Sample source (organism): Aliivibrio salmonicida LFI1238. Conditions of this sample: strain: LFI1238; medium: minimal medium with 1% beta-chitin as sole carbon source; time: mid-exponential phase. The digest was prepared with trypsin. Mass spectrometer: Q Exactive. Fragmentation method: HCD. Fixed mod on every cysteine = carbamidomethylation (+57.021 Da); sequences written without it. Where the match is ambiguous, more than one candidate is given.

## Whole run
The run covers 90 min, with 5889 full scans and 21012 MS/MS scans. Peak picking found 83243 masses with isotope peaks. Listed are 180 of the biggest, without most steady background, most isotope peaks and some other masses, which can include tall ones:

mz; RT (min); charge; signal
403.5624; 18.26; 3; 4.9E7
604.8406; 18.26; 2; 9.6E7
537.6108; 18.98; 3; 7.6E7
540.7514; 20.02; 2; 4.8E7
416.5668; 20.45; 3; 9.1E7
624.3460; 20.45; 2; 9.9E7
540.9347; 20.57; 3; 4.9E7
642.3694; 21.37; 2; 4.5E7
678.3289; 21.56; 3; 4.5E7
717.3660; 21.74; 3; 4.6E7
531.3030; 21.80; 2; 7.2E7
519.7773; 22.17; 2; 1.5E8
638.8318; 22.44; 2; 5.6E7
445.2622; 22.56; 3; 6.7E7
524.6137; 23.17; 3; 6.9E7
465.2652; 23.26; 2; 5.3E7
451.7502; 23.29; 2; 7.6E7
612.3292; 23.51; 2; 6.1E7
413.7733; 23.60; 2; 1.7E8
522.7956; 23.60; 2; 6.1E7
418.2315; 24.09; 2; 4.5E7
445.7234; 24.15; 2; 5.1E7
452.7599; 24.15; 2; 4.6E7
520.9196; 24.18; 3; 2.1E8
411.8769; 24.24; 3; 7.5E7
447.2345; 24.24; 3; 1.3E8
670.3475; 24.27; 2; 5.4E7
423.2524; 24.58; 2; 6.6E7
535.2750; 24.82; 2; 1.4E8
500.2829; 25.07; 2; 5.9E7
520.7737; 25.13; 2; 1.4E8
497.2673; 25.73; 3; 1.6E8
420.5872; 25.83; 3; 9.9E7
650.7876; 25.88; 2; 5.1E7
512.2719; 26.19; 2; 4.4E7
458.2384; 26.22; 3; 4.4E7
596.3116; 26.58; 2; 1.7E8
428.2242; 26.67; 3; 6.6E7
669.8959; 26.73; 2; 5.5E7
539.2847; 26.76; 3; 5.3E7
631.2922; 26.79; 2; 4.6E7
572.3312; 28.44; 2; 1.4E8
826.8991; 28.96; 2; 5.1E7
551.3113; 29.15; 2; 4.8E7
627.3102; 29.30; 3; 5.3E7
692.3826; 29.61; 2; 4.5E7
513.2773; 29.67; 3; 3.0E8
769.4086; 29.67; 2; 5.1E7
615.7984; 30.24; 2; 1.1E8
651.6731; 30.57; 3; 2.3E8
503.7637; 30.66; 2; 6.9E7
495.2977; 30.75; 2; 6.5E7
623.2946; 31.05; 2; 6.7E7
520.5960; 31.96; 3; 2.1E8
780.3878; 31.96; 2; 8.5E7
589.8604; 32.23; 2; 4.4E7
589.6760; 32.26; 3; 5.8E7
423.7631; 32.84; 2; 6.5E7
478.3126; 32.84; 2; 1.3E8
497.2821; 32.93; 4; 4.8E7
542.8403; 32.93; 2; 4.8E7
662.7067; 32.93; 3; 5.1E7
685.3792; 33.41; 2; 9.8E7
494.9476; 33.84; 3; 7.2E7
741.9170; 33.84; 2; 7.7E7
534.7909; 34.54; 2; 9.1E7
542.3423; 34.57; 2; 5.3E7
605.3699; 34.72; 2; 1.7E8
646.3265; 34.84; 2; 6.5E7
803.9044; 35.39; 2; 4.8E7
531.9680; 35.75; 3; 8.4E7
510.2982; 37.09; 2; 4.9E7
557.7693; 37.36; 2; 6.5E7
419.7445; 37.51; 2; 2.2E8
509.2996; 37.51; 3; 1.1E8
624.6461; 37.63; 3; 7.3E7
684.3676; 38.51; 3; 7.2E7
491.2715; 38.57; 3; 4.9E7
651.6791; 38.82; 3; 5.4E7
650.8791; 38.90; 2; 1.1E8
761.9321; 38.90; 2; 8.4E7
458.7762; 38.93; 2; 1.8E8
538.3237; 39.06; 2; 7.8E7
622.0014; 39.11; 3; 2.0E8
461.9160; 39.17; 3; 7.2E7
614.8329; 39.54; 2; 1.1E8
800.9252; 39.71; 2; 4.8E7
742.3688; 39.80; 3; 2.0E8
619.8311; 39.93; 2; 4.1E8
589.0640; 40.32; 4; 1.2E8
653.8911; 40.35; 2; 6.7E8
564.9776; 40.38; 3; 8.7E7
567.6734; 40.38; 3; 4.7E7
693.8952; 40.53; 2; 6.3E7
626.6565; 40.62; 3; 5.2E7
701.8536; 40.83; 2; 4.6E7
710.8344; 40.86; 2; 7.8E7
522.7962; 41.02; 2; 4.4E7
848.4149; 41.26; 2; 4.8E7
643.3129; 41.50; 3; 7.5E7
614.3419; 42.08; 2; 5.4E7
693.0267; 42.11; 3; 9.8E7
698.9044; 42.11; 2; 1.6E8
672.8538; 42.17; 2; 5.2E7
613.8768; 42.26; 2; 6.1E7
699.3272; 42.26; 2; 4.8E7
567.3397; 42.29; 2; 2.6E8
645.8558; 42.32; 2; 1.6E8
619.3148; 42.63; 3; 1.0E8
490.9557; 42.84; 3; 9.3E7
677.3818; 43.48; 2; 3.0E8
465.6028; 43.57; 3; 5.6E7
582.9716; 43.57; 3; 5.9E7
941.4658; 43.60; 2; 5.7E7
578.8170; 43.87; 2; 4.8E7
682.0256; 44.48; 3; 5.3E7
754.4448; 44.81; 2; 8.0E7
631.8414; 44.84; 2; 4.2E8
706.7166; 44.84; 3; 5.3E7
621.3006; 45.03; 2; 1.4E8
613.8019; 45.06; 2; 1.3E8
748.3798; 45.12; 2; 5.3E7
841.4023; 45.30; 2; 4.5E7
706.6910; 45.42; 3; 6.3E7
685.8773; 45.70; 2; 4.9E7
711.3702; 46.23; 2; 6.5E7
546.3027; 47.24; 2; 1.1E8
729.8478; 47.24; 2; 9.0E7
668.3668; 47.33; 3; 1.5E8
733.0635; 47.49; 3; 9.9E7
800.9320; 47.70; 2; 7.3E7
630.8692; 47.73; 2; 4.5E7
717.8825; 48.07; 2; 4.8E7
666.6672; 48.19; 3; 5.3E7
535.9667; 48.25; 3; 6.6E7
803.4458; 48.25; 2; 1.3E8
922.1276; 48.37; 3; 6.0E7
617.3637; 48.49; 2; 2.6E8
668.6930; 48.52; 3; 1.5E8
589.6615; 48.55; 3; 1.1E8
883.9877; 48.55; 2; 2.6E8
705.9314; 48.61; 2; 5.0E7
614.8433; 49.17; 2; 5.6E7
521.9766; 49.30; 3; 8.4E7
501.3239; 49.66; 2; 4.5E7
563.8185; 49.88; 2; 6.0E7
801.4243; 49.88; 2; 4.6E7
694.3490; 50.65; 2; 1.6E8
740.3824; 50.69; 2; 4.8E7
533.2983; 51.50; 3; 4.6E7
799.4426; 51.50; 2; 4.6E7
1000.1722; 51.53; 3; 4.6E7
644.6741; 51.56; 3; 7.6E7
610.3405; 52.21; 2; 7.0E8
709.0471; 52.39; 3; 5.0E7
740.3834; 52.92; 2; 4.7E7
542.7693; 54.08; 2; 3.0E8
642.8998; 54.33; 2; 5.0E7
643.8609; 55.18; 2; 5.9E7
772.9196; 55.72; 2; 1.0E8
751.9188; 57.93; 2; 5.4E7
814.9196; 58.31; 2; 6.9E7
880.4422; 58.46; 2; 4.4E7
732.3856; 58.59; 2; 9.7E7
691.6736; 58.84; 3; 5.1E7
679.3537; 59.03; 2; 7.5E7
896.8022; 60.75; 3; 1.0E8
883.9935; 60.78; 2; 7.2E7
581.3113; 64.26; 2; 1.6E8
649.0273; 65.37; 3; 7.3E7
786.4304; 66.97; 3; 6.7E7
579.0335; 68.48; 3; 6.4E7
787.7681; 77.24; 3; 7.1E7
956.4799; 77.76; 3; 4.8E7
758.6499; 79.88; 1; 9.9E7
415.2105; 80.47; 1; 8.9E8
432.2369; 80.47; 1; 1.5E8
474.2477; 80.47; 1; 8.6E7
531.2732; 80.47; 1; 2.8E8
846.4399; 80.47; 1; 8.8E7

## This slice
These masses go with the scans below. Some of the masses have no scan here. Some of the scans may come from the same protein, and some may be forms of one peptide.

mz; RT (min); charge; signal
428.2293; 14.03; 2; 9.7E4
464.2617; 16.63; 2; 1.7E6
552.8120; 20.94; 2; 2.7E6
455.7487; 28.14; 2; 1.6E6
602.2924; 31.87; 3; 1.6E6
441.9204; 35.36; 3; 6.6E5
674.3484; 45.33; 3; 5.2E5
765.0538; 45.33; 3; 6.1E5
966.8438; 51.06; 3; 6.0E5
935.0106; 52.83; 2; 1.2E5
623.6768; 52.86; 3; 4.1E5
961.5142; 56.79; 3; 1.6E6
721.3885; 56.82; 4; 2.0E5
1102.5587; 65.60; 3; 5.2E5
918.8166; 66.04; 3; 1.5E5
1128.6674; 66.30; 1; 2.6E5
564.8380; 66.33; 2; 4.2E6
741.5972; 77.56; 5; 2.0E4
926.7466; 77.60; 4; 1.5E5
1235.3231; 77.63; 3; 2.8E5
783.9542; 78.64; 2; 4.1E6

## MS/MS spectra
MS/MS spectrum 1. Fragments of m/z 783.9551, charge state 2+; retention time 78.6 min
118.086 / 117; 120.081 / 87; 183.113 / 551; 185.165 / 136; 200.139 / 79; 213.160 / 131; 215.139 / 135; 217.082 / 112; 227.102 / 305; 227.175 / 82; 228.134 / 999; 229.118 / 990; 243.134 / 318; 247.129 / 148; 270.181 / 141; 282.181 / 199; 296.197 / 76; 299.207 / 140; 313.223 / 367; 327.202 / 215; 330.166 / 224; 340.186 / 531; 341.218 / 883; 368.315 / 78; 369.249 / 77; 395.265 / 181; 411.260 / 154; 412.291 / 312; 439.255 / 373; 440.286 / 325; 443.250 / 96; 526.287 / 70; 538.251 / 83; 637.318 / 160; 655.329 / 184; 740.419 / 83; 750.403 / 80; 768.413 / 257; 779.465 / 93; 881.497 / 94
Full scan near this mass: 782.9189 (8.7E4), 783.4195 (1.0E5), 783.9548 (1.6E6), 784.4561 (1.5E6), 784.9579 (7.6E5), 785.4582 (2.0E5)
Assignments: y1 at 118.086, a3 at 200.139, b3 at 228.134, y2-H2O at 229.118, y2 at 247.129, internal GVL at 270.181, a4 at 313.223, internal SEL at 330.166, internal PEL at 340.186, b4 at 341.218, internal GVLV at 369.249, a5 at 412.291, internal LVPE at 439.255, b5 at 440.286, internal SELL at 443.250, internal PELVS at 526.287, internal PELVSE at 655.329, b8 at 779.465
Proposed peptides:
1) AGVLVPELVSELLEV - 0.90

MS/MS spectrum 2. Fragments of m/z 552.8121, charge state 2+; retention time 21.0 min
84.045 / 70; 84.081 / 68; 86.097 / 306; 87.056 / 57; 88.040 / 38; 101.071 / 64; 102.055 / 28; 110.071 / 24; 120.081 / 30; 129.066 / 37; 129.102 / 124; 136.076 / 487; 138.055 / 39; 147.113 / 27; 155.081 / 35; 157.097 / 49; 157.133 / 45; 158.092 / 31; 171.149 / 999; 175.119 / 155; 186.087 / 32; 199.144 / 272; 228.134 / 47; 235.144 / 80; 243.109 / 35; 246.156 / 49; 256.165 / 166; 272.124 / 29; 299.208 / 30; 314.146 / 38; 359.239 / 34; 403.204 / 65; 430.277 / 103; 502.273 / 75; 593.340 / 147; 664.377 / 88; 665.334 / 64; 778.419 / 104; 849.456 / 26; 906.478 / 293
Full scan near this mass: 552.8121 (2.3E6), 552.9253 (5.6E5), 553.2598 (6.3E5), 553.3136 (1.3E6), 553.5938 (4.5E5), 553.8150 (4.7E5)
Assignments: immonium L/I at 86.097, immonium N at 87.056, internal GA-CO at 101.071, internal GA at 129.066, internal VG-CO at 129.102, immonium Y at 136.076, internal VG at 157.097, y1-NH3 at 158.092, a2 at 171.149, y1 at 175.119, internal AN at 186.087, b2 at 199.144, internal VGA at 228.134, internal GAN at 243.109, y2 at 246.156, b3 at 256.165, internal GANA at 314.146, y3 at 359.239, y4 at 430.277, y5 at 593.340, y6 at 664.377, y7 at 778.419, y8 at 849.456, y9 at 906.478
Proposed peptides:
1) VVGANAYAIAR - 0.99

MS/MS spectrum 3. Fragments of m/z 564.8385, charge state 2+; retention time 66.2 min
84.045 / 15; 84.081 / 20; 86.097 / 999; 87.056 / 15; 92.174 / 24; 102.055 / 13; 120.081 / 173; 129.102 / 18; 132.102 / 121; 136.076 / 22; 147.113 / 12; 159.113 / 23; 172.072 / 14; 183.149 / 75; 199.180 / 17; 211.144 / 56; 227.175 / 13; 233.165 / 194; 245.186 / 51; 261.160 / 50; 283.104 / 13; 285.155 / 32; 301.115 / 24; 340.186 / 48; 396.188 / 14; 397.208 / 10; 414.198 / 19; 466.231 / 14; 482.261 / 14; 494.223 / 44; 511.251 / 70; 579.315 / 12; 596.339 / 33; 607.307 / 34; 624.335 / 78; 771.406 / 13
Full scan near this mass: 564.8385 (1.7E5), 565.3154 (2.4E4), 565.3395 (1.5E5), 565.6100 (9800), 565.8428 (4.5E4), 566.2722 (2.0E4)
Assignments: immonium E-H2O at 84.045, immonium L/I at 86.097, immonium N at 87.056, immonium E at 102.055, immonium F at 120.081, y1 at 132.102, internal GN at 172.072, internal IP-CO at 183.149, internal IP at 211.144, y2-H2O at 227.175, a2 at 233.165, y2 at 245.186, b2 at 261.160, internal EGN-H2O at 283.104, internal GNL at 285.155, internal EGN at 301.115, internal PIE at 340.186, internal PIEG at 397.208, internal IEGN at 414.198, internal PIEGN at 511.251, internal PIEGNL at 624.335, b7 at 771.406
Proposed peptides:
1) FIPIEGNLLL - 0.90

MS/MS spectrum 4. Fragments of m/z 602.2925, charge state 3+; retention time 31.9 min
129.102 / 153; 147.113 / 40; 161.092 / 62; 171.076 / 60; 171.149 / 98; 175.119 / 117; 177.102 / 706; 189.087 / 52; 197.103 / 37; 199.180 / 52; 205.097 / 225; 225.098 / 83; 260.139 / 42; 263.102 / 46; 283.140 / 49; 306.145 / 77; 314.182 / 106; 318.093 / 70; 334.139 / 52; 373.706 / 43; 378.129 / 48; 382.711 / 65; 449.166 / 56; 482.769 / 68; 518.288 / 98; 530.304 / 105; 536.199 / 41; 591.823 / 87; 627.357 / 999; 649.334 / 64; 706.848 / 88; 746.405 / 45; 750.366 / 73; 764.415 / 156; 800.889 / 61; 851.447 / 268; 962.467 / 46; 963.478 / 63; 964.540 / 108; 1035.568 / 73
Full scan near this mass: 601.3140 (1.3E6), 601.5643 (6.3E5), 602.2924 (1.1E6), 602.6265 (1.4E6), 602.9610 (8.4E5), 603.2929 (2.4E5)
Assignments: internal TS-CO at 161.092, internal TS-H2O at 171.076, y1 at 175.119, a2 at 177.102, internal TS at 189.087, internal SH-CO at 197.103, b2 at 205.097, internal SH at 225.098, internal DF at 263.102, internal PGGA at 283.140, b3 at 306.145, y7(2+) at 314.182, internal SDD at 318.093, internal DFA at 334.139, internal DDF at 378.129, y8(2+) at 382.711, internal DDFA at 449.166, y10(2+) at 482.769, y11(2+) at 518.288, y6 at 530.304, y12(2+) at 591.823, y7 at 627.357, y13(2+) at 649.334, y14(2+) at 706.848, y15(2+) at 750.366, y8 at 764.415, y16(2+) at 800.889, y9 at 851.447, y10 at 964.540, y11 at 1035.568
Proposed peptides:
1) GFTSDDFALSHPGGALGR - 0.99

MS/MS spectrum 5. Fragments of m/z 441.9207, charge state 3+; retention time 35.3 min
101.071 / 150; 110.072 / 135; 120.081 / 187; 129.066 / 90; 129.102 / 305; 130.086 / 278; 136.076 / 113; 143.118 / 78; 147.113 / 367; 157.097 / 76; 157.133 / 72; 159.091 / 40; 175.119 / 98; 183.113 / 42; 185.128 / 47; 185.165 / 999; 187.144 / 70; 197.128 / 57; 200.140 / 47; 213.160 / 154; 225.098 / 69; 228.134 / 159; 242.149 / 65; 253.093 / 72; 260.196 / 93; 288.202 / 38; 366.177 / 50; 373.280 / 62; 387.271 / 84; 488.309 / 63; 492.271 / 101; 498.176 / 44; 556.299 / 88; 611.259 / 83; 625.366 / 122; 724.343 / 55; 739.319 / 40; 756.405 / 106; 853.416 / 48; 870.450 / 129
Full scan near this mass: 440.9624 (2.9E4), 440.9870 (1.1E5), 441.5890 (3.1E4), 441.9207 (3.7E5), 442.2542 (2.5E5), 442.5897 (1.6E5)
Assignments: internal GA-CO at 101.071, immonium H at 110.072, internal GA at 129.066, y1-H2O at 129.102, y1-NH3 at 130.086, y1 at 147.113, internal VG at 157.097, internal AL-CO at 157.133, internal AL at 185.128, a2 at 185.165, y3(2+) at 187.144, internal LN-CO at 200.140, b2 at 213.160, internal HD-CO at 225.098, internal LN at 228.134, internal GAL at 242.149, internal HD at 253.093, y2 at 260.196, internal HDL at 366.177, y3 at 373.280, y4 at 488.309, y8(2+) at 492.271, internal NMHD at 498.176, y10(2+) at 556.299, y5 at 625.366, y6 at 756.405, y7-NH3 at 853.416, y7 at 870.450
Proposed peptides:
1) LVGALNMHDLLK - 0.99

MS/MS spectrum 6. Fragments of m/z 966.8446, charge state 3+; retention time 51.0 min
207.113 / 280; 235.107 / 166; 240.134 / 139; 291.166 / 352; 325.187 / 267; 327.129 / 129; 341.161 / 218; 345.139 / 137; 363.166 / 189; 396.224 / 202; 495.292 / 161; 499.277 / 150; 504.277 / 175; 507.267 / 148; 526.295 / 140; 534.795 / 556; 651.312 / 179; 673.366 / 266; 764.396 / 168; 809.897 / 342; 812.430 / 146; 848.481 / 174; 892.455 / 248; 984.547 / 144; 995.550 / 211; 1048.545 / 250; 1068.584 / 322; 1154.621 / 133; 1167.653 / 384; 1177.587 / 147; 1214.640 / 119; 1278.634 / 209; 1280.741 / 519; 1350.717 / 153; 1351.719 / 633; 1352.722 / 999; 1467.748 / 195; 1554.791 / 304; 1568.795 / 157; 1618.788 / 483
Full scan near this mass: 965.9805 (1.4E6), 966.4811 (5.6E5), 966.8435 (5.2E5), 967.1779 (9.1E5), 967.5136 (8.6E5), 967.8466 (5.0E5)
Assignments: b2-NH3 at 240.134, y3 at 291.166, internal PLN at 325.187, internal PGW at 341.161, internal PLNA at 396.224, internal PLNAV at 495.292, b9(2+) at 499.277, y5 at 504.277, b5 at 526.295, b10(2+) at 534.795, y6 at 651.312, b6 at 673.366, y7 at 764.396, y15(2+) at 809.897, y8 at 892.455, y10-CH4SO at 984.547, y10 at 1048.545, b10 at 1068.584, b11 at 1167.653, y11 at 1177.587, y12-CH4SO at 1214.640, y12 at 1278.634, b12 at 1280.741, y15-CH4SO at 1554.791, y15 at 1618.788
Proposed peptides:
1) KQPATFPLNAVIPGWTEGVQLM[+15.9949]NVGSK - 0.99

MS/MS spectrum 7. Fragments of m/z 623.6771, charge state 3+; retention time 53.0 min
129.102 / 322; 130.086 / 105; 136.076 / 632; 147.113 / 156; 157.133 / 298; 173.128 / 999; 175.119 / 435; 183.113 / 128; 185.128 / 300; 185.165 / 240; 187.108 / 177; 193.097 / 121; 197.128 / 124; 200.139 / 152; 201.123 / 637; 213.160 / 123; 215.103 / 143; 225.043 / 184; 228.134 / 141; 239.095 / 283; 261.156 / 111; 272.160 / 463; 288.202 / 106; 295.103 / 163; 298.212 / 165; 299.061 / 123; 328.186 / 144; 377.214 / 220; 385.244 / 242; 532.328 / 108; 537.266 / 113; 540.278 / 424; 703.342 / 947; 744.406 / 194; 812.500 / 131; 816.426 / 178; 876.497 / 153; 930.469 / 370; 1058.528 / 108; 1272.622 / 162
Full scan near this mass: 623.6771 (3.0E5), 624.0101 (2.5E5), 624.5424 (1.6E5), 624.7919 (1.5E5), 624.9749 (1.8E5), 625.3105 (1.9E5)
Assignments: immonium Y at 136.076, internal AI-CO at 157.133, a2 at 173.128, y1 at 175.119, b2-H2O at 183.113, internal AI at 185.128, internal LV-CO at 185.165, internal VD-CO at 187.108, internal VQ-CO at 200.139, b2 at 201.123, internal LV at 213.160, internal VD at 215.103, internal VQ at 228.134, b3 at 272.160, internal AIL at 298.212, internal LVD at 328.186, y3 at 377.214, b4 at 385.244, y4 at 540.278, y5 at 703.342, y6 at 816.426, y7 at 930.469, y8 at 1058.528, y10 at 1272.622
Proposed peptides:
1) TVAILVDVQNIYYTTR - 0.99

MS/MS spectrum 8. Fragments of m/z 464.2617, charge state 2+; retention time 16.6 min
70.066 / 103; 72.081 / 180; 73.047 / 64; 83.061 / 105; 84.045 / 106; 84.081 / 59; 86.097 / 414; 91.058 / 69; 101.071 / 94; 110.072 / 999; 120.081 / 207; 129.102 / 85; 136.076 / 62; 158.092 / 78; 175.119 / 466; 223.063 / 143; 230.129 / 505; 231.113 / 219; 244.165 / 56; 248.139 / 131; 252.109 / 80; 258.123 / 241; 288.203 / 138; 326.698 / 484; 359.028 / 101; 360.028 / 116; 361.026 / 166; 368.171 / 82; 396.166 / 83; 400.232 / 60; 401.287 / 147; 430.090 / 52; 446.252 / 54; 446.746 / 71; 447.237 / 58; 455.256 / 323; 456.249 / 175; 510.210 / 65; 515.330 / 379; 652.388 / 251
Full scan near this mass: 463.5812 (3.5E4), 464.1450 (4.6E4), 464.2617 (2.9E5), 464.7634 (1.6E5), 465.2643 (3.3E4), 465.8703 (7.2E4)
Assignments: immonium Q-NH3 at 84.045, immonium L/I at 86.097, a1 at 101.071, immonium H at 110.072, immonium F at 120.081, y1-NH3 at 158.092, y1 at 175.119, a2 at 248.139, internal HN at 252.109, b2-H2O at 258.123, y2 at 288.203, y5(2+) at 326.698, b3-NH3 at 396.166, y6(2+) at 400.232, y3 at 401.287, prec-H2O(2+) at 455.256, b4-NH3 at 510.210, y4 at 515.330, y5 at 652.388
Proposed peptides:
1) QFHNILR - 0.99

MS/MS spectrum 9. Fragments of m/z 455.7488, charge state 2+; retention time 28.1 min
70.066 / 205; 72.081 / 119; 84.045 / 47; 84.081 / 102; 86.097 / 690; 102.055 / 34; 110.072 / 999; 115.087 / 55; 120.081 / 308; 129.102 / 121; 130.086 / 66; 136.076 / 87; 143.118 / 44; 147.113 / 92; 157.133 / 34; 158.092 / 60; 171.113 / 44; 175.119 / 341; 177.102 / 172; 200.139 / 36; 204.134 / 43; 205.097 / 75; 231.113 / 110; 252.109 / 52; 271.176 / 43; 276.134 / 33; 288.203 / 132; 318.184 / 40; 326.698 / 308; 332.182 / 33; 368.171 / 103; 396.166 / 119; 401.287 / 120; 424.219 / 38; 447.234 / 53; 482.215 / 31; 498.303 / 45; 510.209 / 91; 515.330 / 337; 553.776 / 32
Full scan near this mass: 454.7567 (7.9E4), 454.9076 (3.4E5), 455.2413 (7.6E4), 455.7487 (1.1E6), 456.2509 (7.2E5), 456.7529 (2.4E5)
Against scan 8, this peptide measures about 17.03 Da lighter. Recurring here: scan 8's y1, y2, y3, y4 and y5(2+).
Assignments: a1 at 84.045, immonium L/I at 86.097, immonium H at 110.072, immonium F at 120.081, y1-NH3 at 158.092, y1 at 175.119, a2 at 231.113, internal HN at 252.109, y2-NH3 at 271.176, y2 at 288.203, y5-NH3(2+) at 318.184, y5(2+) at 326.698, a3 at 368.171, b3 at 396.166, y3 at 401.287, prec-NH3(2+) at 447.234, a4 at 482.215, y4-NH3 at 498.303, b4 at 510.209, y4 at 515.330
Proposed peptides:
1) [-17.0265]-QFHNILR - 0.99

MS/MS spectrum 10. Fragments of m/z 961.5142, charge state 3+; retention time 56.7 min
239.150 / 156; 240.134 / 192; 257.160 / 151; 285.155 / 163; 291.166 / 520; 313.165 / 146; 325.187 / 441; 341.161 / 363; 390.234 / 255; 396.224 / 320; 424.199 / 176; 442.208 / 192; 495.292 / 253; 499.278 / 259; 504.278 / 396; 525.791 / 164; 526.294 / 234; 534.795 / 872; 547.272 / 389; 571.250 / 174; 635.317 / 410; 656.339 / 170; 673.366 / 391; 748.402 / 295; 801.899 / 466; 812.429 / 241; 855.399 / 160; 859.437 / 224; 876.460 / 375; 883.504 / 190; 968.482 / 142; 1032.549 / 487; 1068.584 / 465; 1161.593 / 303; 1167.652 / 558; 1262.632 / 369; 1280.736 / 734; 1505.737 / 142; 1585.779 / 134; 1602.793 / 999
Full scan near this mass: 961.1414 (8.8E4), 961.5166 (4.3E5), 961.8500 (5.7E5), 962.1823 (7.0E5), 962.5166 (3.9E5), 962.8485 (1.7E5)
Relative to scan 6, the neutral mass is about 15.99 Da lighter. Recurring here: that scan's b6, b9(2+), b10, b10(2+), b11, b12, y3 and y5. Moved by the same mass: scan 6's y6 to 635.317, y7 to 748.402, y8 to 876.460, y10 to 1032.549, y11 to 1161.593.
Assignments: b2-H2O at 239.150, b2-NH3 at 240.134, b2 at 257.160, internal NAV at 285.155, y3 at 291.166, internal PLN at 325.187, internal PGW at 341.161, y4 at 390.234, internal PLNA at 396.224, internal PGWT at 442.208, internal PLNAV at 495.292, b9(2+) at 499.278, y5 at 504.278, b10-H2O(2+) at 525.791, b5 at 526.294, b10(2+) at 534.795, internal PGWTE at 571.250, y6 at 635.317, b6-NH3 at 656.339, b6 at 673.366, y7 at 748.402, y15(2+) at 801.899, y8-NH3 at 859.437, y8 at 876.460, b8 at 883.504, y10 at 1032.549, b10 at 1068.584, y11 at 1161.593, b11 at 1167.652, y12 at 1262.632, b12 at 1280.736, y14 at 1505.737, y15-NH3 at 1585.779, y15 at 1602.793
Proposed peptides:
1) KQPATFPLNAVIPGWTEGVQLMNVGSK - 0.99

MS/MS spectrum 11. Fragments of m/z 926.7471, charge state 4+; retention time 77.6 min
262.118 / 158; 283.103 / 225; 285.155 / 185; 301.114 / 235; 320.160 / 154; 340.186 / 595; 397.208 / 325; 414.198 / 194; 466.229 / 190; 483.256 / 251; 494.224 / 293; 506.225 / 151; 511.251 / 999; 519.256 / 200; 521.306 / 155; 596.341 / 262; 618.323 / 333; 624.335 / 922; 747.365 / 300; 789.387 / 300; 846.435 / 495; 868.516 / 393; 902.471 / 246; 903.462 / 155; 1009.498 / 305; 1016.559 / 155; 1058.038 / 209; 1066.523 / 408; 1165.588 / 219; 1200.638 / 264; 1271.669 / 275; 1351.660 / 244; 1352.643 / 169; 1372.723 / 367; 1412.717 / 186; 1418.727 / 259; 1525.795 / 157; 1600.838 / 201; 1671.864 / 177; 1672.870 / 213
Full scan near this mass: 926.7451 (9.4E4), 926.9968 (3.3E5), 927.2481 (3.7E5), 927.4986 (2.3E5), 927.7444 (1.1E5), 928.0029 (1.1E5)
Assignments: b2 at 262.118, internal EGN-H2O at 283.103, internal GNL at 285.155, internal EGN at 301.114, internal VYG at 320.160, internal PIE at 340.186, internal PIEG at 397.208, internal IEGN at 414.198, internal PIEGN at 511.251, b4 at 519.256, b5 at 618.323, internal PIEGNL at 624.335, b6 at 747.365, b7 at 846.435, y8 at 868.516, b8 at 1009.498, b9 at 1066.523, b10 at 1165.588, b12 at 1351.660, b26(2+) at 1418.727
Proposed peptides:
1) FNKEVEVYGVADLTANALIDAADRFIPIEGNLLL - 0.90

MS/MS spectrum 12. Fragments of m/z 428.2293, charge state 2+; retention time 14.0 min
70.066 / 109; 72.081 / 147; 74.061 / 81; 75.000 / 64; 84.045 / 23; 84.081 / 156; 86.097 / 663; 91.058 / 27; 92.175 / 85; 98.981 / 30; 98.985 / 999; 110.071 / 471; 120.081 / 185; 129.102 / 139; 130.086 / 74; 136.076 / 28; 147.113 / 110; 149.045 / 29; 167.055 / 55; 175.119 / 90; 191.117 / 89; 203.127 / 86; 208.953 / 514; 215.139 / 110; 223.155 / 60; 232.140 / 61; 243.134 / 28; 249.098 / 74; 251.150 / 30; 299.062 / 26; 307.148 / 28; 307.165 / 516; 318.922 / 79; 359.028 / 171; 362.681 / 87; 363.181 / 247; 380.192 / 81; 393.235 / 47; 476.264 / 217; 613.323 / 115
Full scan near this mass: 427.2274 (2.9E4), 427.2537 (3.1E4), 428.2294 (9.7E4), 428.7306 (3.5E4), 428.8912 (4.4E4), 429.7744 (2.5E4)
Assignments: immonium E-H2O at 84.045, immonium L/I at 86.097, immonium H at 110.071, y1 at 175.119, a2 at 215.139, internal HL-CO at 223.155, y2 at 232.140, b2 at 243.134, internal HL at 251.150, y5(2+) at 307.165, y6-H2O(2+) at 362.681, y3 at 363.181, b3 at 380.192, y4 at 476.264, y5 at 613.323
Proposed peptides:
1) IEHLMGR - 0.99

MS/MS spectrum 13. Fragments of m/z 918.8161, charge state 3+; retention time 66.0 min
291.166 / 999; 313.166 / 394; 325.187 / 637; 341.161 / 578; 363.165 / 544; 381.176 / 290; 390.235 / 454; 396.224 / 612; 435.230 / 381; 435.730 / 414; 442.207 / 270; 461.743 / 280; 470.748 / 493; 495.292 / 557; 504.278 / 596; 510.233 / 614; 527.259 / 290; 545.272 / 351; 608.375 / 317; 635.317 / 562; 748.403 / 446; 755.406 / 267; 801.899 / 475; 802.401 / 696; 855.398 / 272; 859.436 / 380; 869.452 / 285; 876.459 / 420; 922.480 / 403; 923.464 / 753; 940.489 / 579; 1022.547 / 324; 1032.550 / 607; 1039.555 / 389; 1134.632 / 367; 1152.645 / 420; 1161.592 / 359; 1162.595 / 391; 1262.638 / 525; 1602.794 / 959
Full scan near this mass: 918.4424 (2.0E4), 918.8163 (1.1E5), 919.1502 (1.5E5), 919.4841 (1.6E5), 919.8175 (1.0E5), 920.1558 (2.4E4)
Compared with scan 10, this peptide measures about 128.09 Da lighter. The peaks in common include that scan's y6, y7, y8, y10, y11, y12, y15 and y15(2+). Shifted by that mass: scan 10's b6 to 545.272 (b5 here), b8 to 755.406 (b7 here), b10 to 940.489 (b9 here), b11 to 1039.555 (b10 here), b12 to 1152.645 (b11 here).
Assignments: y3 at 291.166, internal PLN at 325.187, internal PGW at 341.161, b4-NH3 at 381.176, y4 at 390.235, internal PLNA at 396.224, internal PGWT at 442.207, internal PLNAV at 495.292, y5 at 504.278, b5-H2O at 527.259, b5 at 545.272, internal PLNAVI at 608.375, y6 at 635.317, y7 at 748.403, b7 at 755.406, y15(2+) at 801.899, y15(2+) 13C at 802.401, y8-NH3 at 859.436, b8 at 869.452, y8 at 876.459, b9-H2O at 922.480, b9-NH3 at 923.464, b9 at 940.489, y10 at 1032.550, b10 at 1039.555, b11-H2O at 1134.632, b11 at 1152.645, y11 at 1161.592, y11 13C at 1162.595, y12 at 1262.638, y15 at 1602.794
Proposed peptides:
1) QPATFPLNAVIPGWTEGVQLMNVGSK - 0.99

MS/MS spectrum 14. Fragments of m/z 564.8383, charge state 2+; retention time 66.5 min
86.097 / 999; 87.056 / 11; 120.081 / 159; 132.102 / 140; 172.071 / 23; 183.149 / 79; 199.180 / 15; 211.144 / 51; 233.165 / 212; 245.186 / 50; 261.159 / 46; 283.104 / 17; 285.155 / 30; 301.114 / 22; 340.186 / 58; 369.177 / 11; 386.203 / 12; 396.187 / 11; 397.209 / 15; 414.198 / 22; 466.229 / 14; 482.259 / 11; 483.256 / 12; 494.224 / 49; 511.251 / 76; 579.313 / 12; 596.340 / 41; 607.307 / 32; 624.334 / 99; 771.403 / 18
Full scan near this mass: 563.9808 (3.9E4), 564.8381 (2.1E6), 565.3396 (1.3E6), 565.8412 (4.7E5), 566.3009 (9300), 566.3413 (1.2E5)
The same precursor as scan 3 and at about the same time. Shared peaks include that scan's b2, b7, y1 and y2.
Assignments: immonium L/I at 86.097, immonium N at 87.056, immonium F at 120.081, y1 at 132.102, internal GN at 172.071, internal IP-CO at 183.149, internal IP at 211.144, a2 at 233.165, y2 at 245.186, b2 at 261.159, internal EGN-H2O at 283.104, internal GNL at 285.155, internal EGN at 301.114, internal PIE at 340.186, internal PIEG at 397.209, internal IEGN at 414.198, internal PIEGN at 511.251, internal PIEGNL at 624.334, b7 at 771.403
Proposed peptides:
1) FIPIEGNLLL - 0.90

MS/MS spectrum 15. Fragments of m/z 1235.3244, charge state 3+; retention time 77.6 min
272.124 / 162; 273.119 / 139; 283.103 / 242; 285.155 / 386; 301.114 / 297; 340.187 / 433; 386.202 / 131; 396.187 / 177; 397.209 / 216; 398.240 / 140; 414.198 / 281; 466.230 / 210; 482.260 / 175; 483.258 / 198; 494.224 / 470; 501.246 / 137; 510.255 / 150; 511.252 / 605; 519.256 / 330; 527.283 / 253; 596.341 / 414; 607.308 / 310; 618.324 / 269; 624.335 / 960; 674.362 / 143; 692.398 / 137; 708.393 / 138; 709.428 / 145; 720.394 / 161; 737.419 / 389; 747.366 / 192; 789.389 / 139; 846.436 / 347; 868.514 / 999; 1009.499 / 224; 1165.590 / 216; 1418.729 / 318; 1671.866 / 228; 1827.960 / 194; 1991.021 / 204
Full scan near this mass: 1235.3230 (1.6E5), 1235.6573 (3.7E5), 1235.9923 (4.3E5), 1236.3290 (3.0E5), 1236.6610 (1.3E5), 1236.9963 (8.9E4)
Same neutral mass as scan 11, at another charge and at about the same time. Recurring here: scan 11's b4, b5, b6, b7, b8, b10, b26(2+) and y8.
Assignments: internal EGN-H2O at 283.103, internal GNL at 285.155, internal EGN at 301.114, internal PIE at 340.187, internal PIEG at 397.209, internal GNLL at 398.240, internal IEGN at 414.198, b4-H2O at 501.246, internal PIEGN at 511.252, b4 at 519.256, b5 at 618.324, internal PIEGNL at 624.335, b6 at 747.366, b7 at 846.436, y8 at 868.514, b8 at 1009.499, b10 at 1165.590, b26(2+) at 1418.729
Proposed peptides:
1) FNKEVEVYGVADLTANALIDAADRFIPIEGNLLL - 0.60
2) something else - 0.40

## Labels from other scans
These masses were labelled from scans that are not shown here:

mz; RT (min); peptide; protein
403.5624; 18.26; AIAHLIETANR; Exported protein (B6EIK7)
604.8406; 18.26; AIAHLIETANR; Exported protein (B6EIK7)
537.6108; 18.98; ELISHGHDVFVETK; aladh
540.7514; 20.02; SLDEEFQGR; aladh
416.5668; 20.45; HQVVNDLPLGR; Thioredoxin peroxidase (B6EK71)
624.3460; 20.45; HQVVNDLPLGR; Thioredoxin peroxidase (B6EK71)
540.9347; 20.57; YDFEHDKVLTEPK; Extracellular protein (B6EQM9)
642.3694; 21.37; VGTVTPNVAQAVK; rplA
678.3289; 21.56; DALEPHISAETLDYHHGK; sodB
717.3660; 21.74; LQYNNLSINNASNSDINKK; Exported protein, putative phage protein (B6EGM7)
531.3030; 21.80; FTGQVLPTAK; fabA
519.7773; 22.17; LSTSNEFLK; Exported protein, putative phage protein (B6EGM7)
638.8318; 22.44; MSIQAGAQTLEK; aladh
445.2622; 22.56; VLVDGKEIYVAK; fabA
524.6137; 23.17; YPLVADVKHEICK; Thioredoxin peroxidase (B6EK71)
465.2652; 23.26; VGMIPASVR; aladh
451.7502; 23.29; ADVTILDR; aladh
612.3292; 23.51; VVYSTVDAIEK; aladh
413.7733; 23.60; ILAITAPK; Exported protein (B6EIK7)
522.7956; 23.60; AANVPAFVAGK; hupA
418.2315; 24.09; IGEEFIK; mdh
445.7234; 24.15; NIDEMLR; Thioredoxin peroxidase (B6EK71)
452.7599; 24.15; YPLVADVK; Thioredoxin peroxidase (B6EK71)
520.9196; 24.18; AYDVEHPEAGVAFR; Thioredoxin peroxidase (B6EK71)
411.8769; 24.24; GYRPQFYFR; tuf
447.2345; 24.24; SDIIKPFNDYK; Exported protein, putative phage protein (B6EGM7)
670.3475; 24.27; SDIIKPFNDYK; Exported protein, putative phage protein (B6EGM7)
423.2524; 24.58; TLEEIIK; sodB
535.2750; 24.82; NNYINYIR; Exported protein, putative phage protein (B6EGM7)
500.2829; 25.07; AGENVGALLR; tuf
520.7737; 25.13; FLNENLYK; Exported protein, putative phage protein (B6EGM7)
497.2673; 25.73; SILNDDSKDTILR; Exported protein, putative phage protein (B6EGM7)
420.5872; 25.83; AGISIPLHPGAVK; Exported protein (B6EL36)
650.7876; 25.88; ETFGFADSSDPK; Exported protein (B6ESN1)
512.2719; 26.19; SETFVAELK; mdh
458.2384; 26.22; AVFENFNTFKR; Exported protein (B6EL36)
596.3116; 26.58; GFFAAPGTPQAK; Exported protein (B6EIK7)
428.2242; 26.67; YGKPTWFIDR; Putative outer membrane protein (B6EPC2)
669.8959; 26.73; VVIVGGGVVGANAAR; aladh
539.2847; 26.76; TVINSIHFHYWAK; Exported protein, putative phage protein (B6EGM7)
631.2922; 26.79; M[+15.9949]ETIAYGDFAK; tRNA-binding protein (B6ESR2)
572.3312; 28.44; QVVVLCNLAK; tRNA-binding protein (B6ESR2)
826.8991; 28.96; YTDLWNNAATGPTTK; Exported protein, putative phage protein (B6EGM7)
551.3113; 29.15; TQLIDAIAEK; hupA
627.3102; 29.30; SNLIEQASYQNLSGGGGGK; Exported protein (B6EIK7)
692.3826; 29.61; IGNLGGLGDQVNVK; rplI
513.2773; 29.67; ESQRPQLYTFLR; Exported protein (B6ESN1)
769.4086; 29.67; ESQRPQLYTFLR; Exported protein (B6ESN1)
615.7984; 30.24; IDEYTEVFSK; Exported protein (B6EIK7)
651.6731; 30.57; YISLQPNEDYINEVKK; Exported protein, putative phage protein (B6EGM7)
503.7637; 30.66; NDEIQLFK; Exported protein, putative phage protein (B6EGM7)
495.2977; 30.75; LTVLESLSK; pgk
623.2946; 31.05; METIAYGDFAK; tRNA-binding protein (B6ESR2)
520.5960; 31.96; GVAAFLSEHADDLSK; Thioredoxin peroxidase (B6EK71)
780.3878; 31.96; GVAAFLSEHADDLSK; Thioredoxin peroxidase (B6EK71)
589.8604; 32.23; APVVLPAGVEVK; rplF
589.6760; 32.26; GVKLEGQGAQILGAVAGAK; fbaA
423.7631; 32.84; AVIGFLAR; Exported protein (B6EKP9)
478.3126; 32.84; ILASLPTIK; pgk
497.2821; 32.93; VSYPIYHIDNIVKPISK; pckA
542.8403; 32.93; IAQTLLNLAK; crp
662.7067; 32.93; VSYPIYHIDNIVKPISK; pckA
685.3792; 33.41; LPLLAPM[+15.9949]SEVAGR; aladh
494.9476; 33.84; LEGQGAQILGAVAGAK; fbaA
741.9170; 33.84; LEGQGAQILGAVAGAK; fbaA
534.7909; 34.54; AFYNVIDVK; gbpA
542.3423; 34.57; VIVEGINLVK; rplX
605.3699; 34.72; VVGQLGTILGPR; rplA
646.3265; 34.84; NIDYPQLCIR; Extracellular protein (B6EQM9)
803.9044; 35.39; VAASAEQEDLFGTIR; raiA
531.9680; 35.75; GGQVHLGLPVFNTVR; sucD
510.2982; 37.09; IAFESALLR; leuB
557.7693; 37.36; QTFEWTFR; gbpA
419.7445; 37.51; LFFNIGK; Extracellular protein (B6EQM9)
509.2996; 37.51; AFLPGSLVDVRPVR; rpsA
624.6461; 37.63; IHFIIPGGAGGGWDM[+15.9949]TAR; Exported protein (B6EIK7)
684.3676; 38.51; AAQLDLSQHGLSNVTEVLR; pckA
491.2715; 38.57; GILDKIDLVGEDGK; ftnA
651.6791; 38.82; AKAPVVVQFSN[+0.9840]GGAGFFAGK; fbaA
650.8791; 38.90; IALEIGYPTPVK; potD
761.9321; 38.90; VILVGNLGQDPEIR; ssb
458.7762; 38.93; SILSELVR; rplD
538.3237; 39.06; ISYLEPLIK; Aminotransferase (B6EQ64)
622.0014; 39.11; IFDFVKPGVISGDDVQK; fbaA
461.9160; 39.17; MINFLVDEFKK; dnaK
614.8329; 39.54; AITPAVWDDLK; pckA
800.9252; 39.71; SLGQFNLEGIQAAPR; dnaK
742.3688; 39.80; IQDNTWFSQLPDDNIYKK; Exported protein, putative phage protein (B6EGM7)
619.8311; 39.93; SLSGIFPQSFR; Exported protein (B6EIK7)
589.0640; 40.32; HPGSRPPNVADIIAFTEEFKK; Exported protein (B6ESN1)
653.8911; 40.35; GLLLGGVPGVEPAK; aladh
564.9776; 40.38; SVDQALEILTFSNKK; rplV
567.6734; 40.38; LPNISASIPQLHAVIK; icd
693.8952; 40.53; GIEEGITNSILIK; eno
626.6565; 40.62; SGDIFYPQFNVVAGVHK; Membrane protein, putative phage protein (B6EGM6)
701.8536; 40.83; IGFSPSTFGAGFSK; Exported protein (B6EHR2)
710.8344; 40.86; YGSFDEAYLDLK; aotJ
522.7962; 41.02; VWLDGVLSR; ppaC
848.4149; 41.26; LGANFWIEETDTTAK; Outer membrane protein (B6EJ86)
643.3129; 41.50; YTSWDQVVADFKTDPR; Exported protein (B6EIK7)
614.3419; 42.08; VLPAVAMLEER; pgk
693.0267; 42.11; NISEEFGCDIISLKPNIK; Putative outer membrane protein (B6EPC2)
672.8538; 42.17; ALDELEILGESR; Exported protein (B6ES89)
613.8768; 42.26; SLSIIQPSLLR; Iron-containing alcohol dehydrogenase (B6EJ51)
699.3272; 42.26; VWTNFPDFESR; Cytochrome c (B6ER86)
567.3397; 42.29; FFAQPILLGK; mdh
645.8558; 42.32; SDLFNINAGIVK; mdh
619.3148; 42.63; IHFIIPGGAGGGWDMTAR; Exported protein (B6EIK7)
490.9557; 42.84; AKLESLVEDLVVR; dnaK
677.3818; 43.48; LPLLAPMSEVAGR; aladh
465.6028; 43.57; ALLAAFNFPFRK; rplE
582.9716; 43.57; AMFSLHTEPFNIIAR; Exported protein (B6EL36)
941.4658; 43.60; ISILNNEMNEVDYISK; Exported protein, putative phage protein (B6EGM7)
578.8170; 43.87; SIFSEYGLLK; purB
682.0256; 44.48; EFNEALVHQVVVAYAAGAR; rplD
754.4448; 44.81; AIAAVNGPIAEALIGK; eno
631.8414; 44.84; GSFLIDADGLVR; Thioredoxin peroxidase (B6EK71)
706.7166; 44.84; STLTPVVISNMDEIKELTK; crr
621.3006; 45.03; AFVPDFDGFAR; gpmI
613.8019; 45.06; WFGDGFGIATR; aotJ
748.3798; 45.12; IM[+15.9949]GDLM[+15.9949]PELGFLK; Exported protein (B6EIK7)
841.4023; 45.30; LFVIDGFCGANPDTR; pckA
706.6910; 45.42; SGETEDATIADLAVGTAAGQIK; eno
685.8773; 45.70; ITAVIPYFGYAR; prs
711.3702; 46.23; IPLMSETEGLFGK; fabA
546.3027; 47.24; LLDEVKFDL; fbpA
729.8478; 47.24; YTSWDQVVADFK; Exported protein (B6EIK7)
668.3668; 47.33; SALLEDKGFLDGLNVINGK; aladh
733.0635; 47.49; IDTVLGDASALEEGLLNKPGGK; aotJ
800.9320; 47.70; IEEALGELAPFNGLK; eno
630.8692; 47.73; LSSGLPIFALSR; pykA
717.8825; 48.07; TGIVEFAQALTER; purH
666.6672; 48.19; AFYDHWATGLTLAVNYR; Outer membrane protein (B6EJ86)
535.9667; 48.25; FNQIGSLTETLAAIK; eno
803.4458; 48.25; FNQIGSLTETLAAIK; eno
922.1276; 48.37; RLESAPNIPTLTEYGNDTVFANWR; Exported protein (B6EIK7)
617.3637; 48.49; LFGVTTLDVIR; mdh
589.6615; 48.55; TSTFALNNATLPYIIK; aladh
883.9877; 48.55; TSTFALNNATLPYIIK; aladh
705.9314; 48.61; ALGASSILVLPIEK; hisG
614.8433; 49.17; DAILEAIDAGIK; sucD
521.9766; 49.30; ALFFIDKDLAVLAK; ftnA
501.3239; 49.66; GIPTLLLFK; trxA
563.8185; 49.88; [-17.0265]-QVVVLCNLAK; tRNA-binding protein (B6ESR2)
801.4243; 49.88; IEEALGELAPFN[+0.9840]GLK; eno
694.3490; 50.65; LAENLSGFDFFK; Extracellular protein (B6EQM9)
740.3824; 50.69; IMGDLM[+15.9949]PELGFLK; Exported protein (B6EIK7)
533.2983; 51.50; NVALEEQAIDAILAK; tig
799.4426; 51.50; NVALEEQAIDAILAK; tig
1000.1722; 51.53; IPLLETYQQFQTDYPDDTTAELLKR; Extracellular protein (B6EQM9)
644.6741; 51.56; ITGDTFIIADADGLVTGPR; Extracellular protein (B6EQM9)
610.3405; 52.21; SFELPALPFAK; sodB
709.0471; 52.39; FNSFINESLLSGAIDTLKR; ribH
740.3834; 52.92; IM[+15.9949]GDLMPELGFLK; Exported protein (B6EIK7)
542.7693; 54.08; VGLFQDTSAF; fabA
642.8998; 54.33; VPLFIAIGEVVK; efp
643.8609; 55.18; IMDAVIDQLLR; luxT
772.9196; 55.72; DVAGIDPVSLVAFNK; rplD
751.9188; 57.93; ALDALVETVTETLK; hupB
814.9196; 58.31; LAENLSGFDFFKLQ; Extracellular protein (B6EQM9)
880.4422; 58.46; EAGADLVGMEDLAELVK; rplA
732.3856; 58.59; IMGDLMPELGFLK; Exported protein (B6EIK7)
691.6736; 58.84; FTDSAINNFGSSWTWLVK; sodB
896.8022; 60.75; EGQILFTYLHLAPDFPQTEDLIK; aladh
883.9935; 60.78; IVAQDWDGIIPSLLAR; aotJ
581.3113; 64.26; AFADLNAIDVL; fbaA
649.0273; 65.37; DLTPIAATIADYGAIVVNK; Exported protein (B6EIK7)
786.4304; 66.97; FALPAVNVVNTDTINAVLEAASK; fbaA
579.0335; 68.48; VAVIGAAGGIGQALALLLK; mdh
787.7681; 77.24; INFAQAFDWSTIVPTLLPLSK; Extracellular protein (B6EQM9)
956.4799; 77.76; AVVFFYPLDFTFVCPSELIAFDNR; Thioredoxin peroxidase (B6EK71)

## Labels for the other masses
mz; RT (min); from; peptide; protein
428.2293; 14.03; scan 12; IEHLMGR; yihI
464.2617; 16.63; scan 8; QFHNILR; NYN domain-containing protein (B6EK23)
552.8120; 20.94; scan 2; VVGANAYAIAR; NYN domain-containing protein (B6EK23)
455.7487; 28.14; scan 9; [-17.0265]-QFHNILR; NYN domain-containing protein (B6EK23)
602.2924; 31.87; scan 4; GFTSDDFALSHPGGALGR; kdsD
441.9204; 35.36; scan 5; LVGALNMHDLLK; kdsD
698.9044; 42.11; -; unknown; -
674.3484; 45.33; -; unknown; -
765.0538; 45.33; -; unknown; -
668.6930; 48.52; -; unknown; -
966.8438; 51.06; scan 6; KQPATFPLNAVIPGWTEGVQLM[+15.9949]NVGSK; fkpA
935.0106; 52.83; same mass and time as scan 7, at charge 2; TVAILVDVQNIYYTTR; NYN domain-containing protein (B6EK23)
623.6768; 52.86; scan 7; TVAILVDVQNIYYTTR; NYN domain-containing protein (B6EK23)
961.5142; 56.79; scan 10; KQPATFPLNAVIPGWTEGVQLMNVGSK; fkpA
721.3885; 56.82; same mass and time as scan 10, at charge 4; KQPATFPLNAVIPGWTEGVQLMNVGSK; fkpA
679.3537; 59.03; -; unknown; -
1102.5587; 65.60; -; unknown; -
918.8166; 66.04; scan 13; QPATFPLNAVIPGWTEGVQLMNVGSK; fkpA
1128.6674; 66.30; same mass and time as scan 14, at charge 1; FIPIEGNLLL; NYN domain-containing protein (B6EK23)
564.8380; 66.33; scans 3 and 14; FIPIEGNLLL; NYN domain-containing protein (B6EK23)
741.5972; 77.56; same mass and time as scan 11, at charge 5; FNKEVEVYGVADLTANALIDAADRFIPIEGNLLL; NYN domain-containing protein (B6EK23)
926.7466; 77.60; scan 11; FNKEVEVYGVADLTANALIDAADRFIPIEGNLLL; NYN domain-containing protein (B6EK23)
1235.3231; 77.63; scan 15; FNKEVEVYGVADLTANALIDAADRFIPIEGNLLL (uncertain); NYN domain-containing protein (B6EK23), if the peptide is right
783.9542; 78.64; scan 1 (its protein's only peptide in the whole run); AGVLVPELVSELLEV; npdA (rests on one peptide)
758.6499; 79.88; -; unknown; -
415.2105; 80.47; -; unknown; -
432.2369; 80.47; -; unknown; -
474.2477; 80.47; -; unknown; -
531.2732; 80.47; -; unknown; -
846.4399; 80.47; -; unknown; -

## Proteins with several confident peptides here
- Scans 2, 3, 7, 8, 9, 11 and 14: 5 peptides of NYN domain-containing protein (VSAL_I1288, B6EK23). These scans cover residues 3-18, 40-50, 57-63 and 124-157 of its 157 residues. Scan 15 may belong here too.
- Scans 4 and 5: 2 peptides of Arabinose 5-phosphate isomerase (kdsD, B6EMA7). These scans cover residues 178-195 and 309-320 of its 324 residues.
- Scans 6, 10 and 13: 2 peptides of Peptidyl-prolyl cis-trans isomerase (fkpA, B6EPR0). These scans cover residues 196-222 of its 264 residues.